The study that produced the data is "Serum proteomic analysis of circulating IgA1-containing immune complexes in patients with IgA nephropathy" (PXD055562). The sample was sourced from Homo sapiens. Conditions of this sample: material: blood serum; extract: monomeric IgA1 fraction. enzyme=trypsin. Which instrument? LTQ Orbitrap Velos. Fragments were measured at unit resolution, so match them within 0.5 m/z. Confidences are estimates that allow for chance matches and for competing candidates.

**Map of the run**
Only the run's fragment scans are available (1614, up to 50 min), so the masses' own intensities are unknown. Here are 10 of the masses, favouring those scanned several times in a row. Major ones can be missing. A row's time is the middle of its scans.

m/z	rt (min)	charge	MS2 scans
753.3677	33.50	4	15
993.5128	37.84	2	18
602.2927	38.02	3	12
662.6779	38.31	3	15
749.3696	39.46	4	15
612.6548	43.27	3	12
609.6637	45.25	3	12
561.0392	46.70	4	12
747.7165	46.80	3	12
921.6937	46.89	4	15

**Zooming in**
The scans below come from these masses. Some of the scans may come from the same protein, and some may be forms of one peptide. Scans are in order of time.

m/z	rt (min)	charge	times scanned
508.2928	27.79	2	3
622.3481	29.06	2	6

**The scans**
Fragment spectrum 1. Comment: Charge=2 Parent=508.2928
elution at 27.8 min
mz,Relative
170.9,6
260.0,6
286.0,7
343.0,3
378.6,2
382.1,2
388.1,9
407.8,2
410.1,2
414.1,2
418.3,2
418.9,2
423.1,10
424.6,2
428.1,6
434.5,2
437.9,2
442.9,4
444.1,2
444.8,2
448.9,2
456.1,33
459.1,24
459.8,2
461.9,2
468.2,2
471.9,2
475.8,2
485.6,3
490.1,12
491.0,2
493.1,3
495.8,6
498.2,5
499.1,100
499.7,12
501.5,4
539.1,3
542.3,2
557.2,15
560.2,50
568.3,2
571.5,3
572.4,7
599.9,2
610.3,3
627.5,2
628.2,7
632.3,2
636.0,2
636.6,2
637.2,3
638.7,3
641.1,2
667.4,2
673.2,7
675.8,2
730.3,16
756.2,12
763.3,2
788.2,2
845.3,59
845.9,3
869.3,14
Fragment assignments: 499.1 is precursor-18^2, 459.1 is y(4), 557.2 is b(5), 869.3 is b(8), 756.2 is b(7), 388.1 is y(3), 628.2 is b(6), 572.4 is y(5), 260.0 is y(2), 610.3 is b(6)-18, 539.1 is b(5)-18
Ranking:
1) INESLAQLK (0.98)

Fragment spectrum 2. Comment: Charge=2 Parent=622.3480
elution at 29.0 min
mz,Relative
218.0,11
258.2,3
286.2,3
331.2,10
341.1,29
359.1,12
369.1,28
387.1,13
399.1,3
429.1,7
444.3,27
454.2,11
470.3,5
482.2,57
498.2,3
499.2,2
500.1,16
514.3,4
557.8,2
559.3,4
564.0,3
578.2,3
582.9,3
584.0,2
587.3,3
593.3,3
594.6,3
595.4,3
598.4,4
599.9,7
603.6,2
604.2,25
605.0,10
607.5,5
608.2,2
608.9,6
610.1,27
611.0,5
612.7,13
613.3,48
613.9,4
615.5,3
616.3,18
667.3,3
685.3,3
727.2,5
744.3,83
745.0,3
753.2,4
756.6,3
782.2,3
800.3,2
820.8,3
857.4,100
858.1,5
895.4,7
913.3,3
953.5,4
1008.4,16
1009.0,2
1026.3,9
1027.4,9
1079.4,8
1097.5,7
Fragment assignments: 857.4 is y(7), 744.3 is y(6), 482.2 is b(4)-18, 613.3 is precursor-18^2, 369.1 is b(3)-18, 616.3 is y(5), 500.1 is b(4), 387.1 is b(3), 359.1 is a(3), 1079.4 is b(9)-18, 429.1 is y(7)^2, 470.3 is y(4)-18, 727.2 is y(6)-17, 258.2 is b(2)
Ranking:
1) KEEIQQLLDK (0.50)
2) QEEILKEINK (0.40)
3) EKEIQQLLDK (0.05)

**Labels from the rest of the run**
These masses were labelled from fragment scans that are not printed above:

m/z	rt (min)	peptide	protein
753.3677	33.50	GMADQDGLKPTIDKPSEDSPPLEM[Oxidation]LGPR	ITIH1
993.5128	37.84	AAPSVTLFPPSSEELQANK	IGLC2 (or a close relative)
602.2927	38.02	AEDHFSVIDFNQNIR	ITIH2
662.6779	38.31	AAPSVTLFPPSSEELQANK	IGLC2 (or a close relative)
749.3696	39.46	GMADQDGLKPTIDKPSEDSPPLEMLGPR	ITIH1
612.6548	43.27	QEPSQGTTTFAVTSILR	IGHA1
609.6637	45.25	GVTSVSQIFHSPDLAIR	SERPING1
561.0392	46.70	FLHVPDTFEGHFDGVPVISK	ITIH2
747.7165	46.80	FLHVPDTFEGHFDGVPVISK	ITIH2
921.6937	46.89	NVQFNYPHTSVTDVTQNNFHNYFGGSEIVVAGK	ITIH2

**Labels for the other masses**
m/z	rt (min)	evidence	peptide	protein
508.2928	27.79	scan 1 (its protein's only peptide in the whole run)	INESLAQLK	HES4 (rests on one peptide)
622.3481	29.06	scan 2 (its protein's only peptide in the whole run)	KEEIQQLLDK (uncertain)	SYNE1, if the peptide is right (rests on one peptide)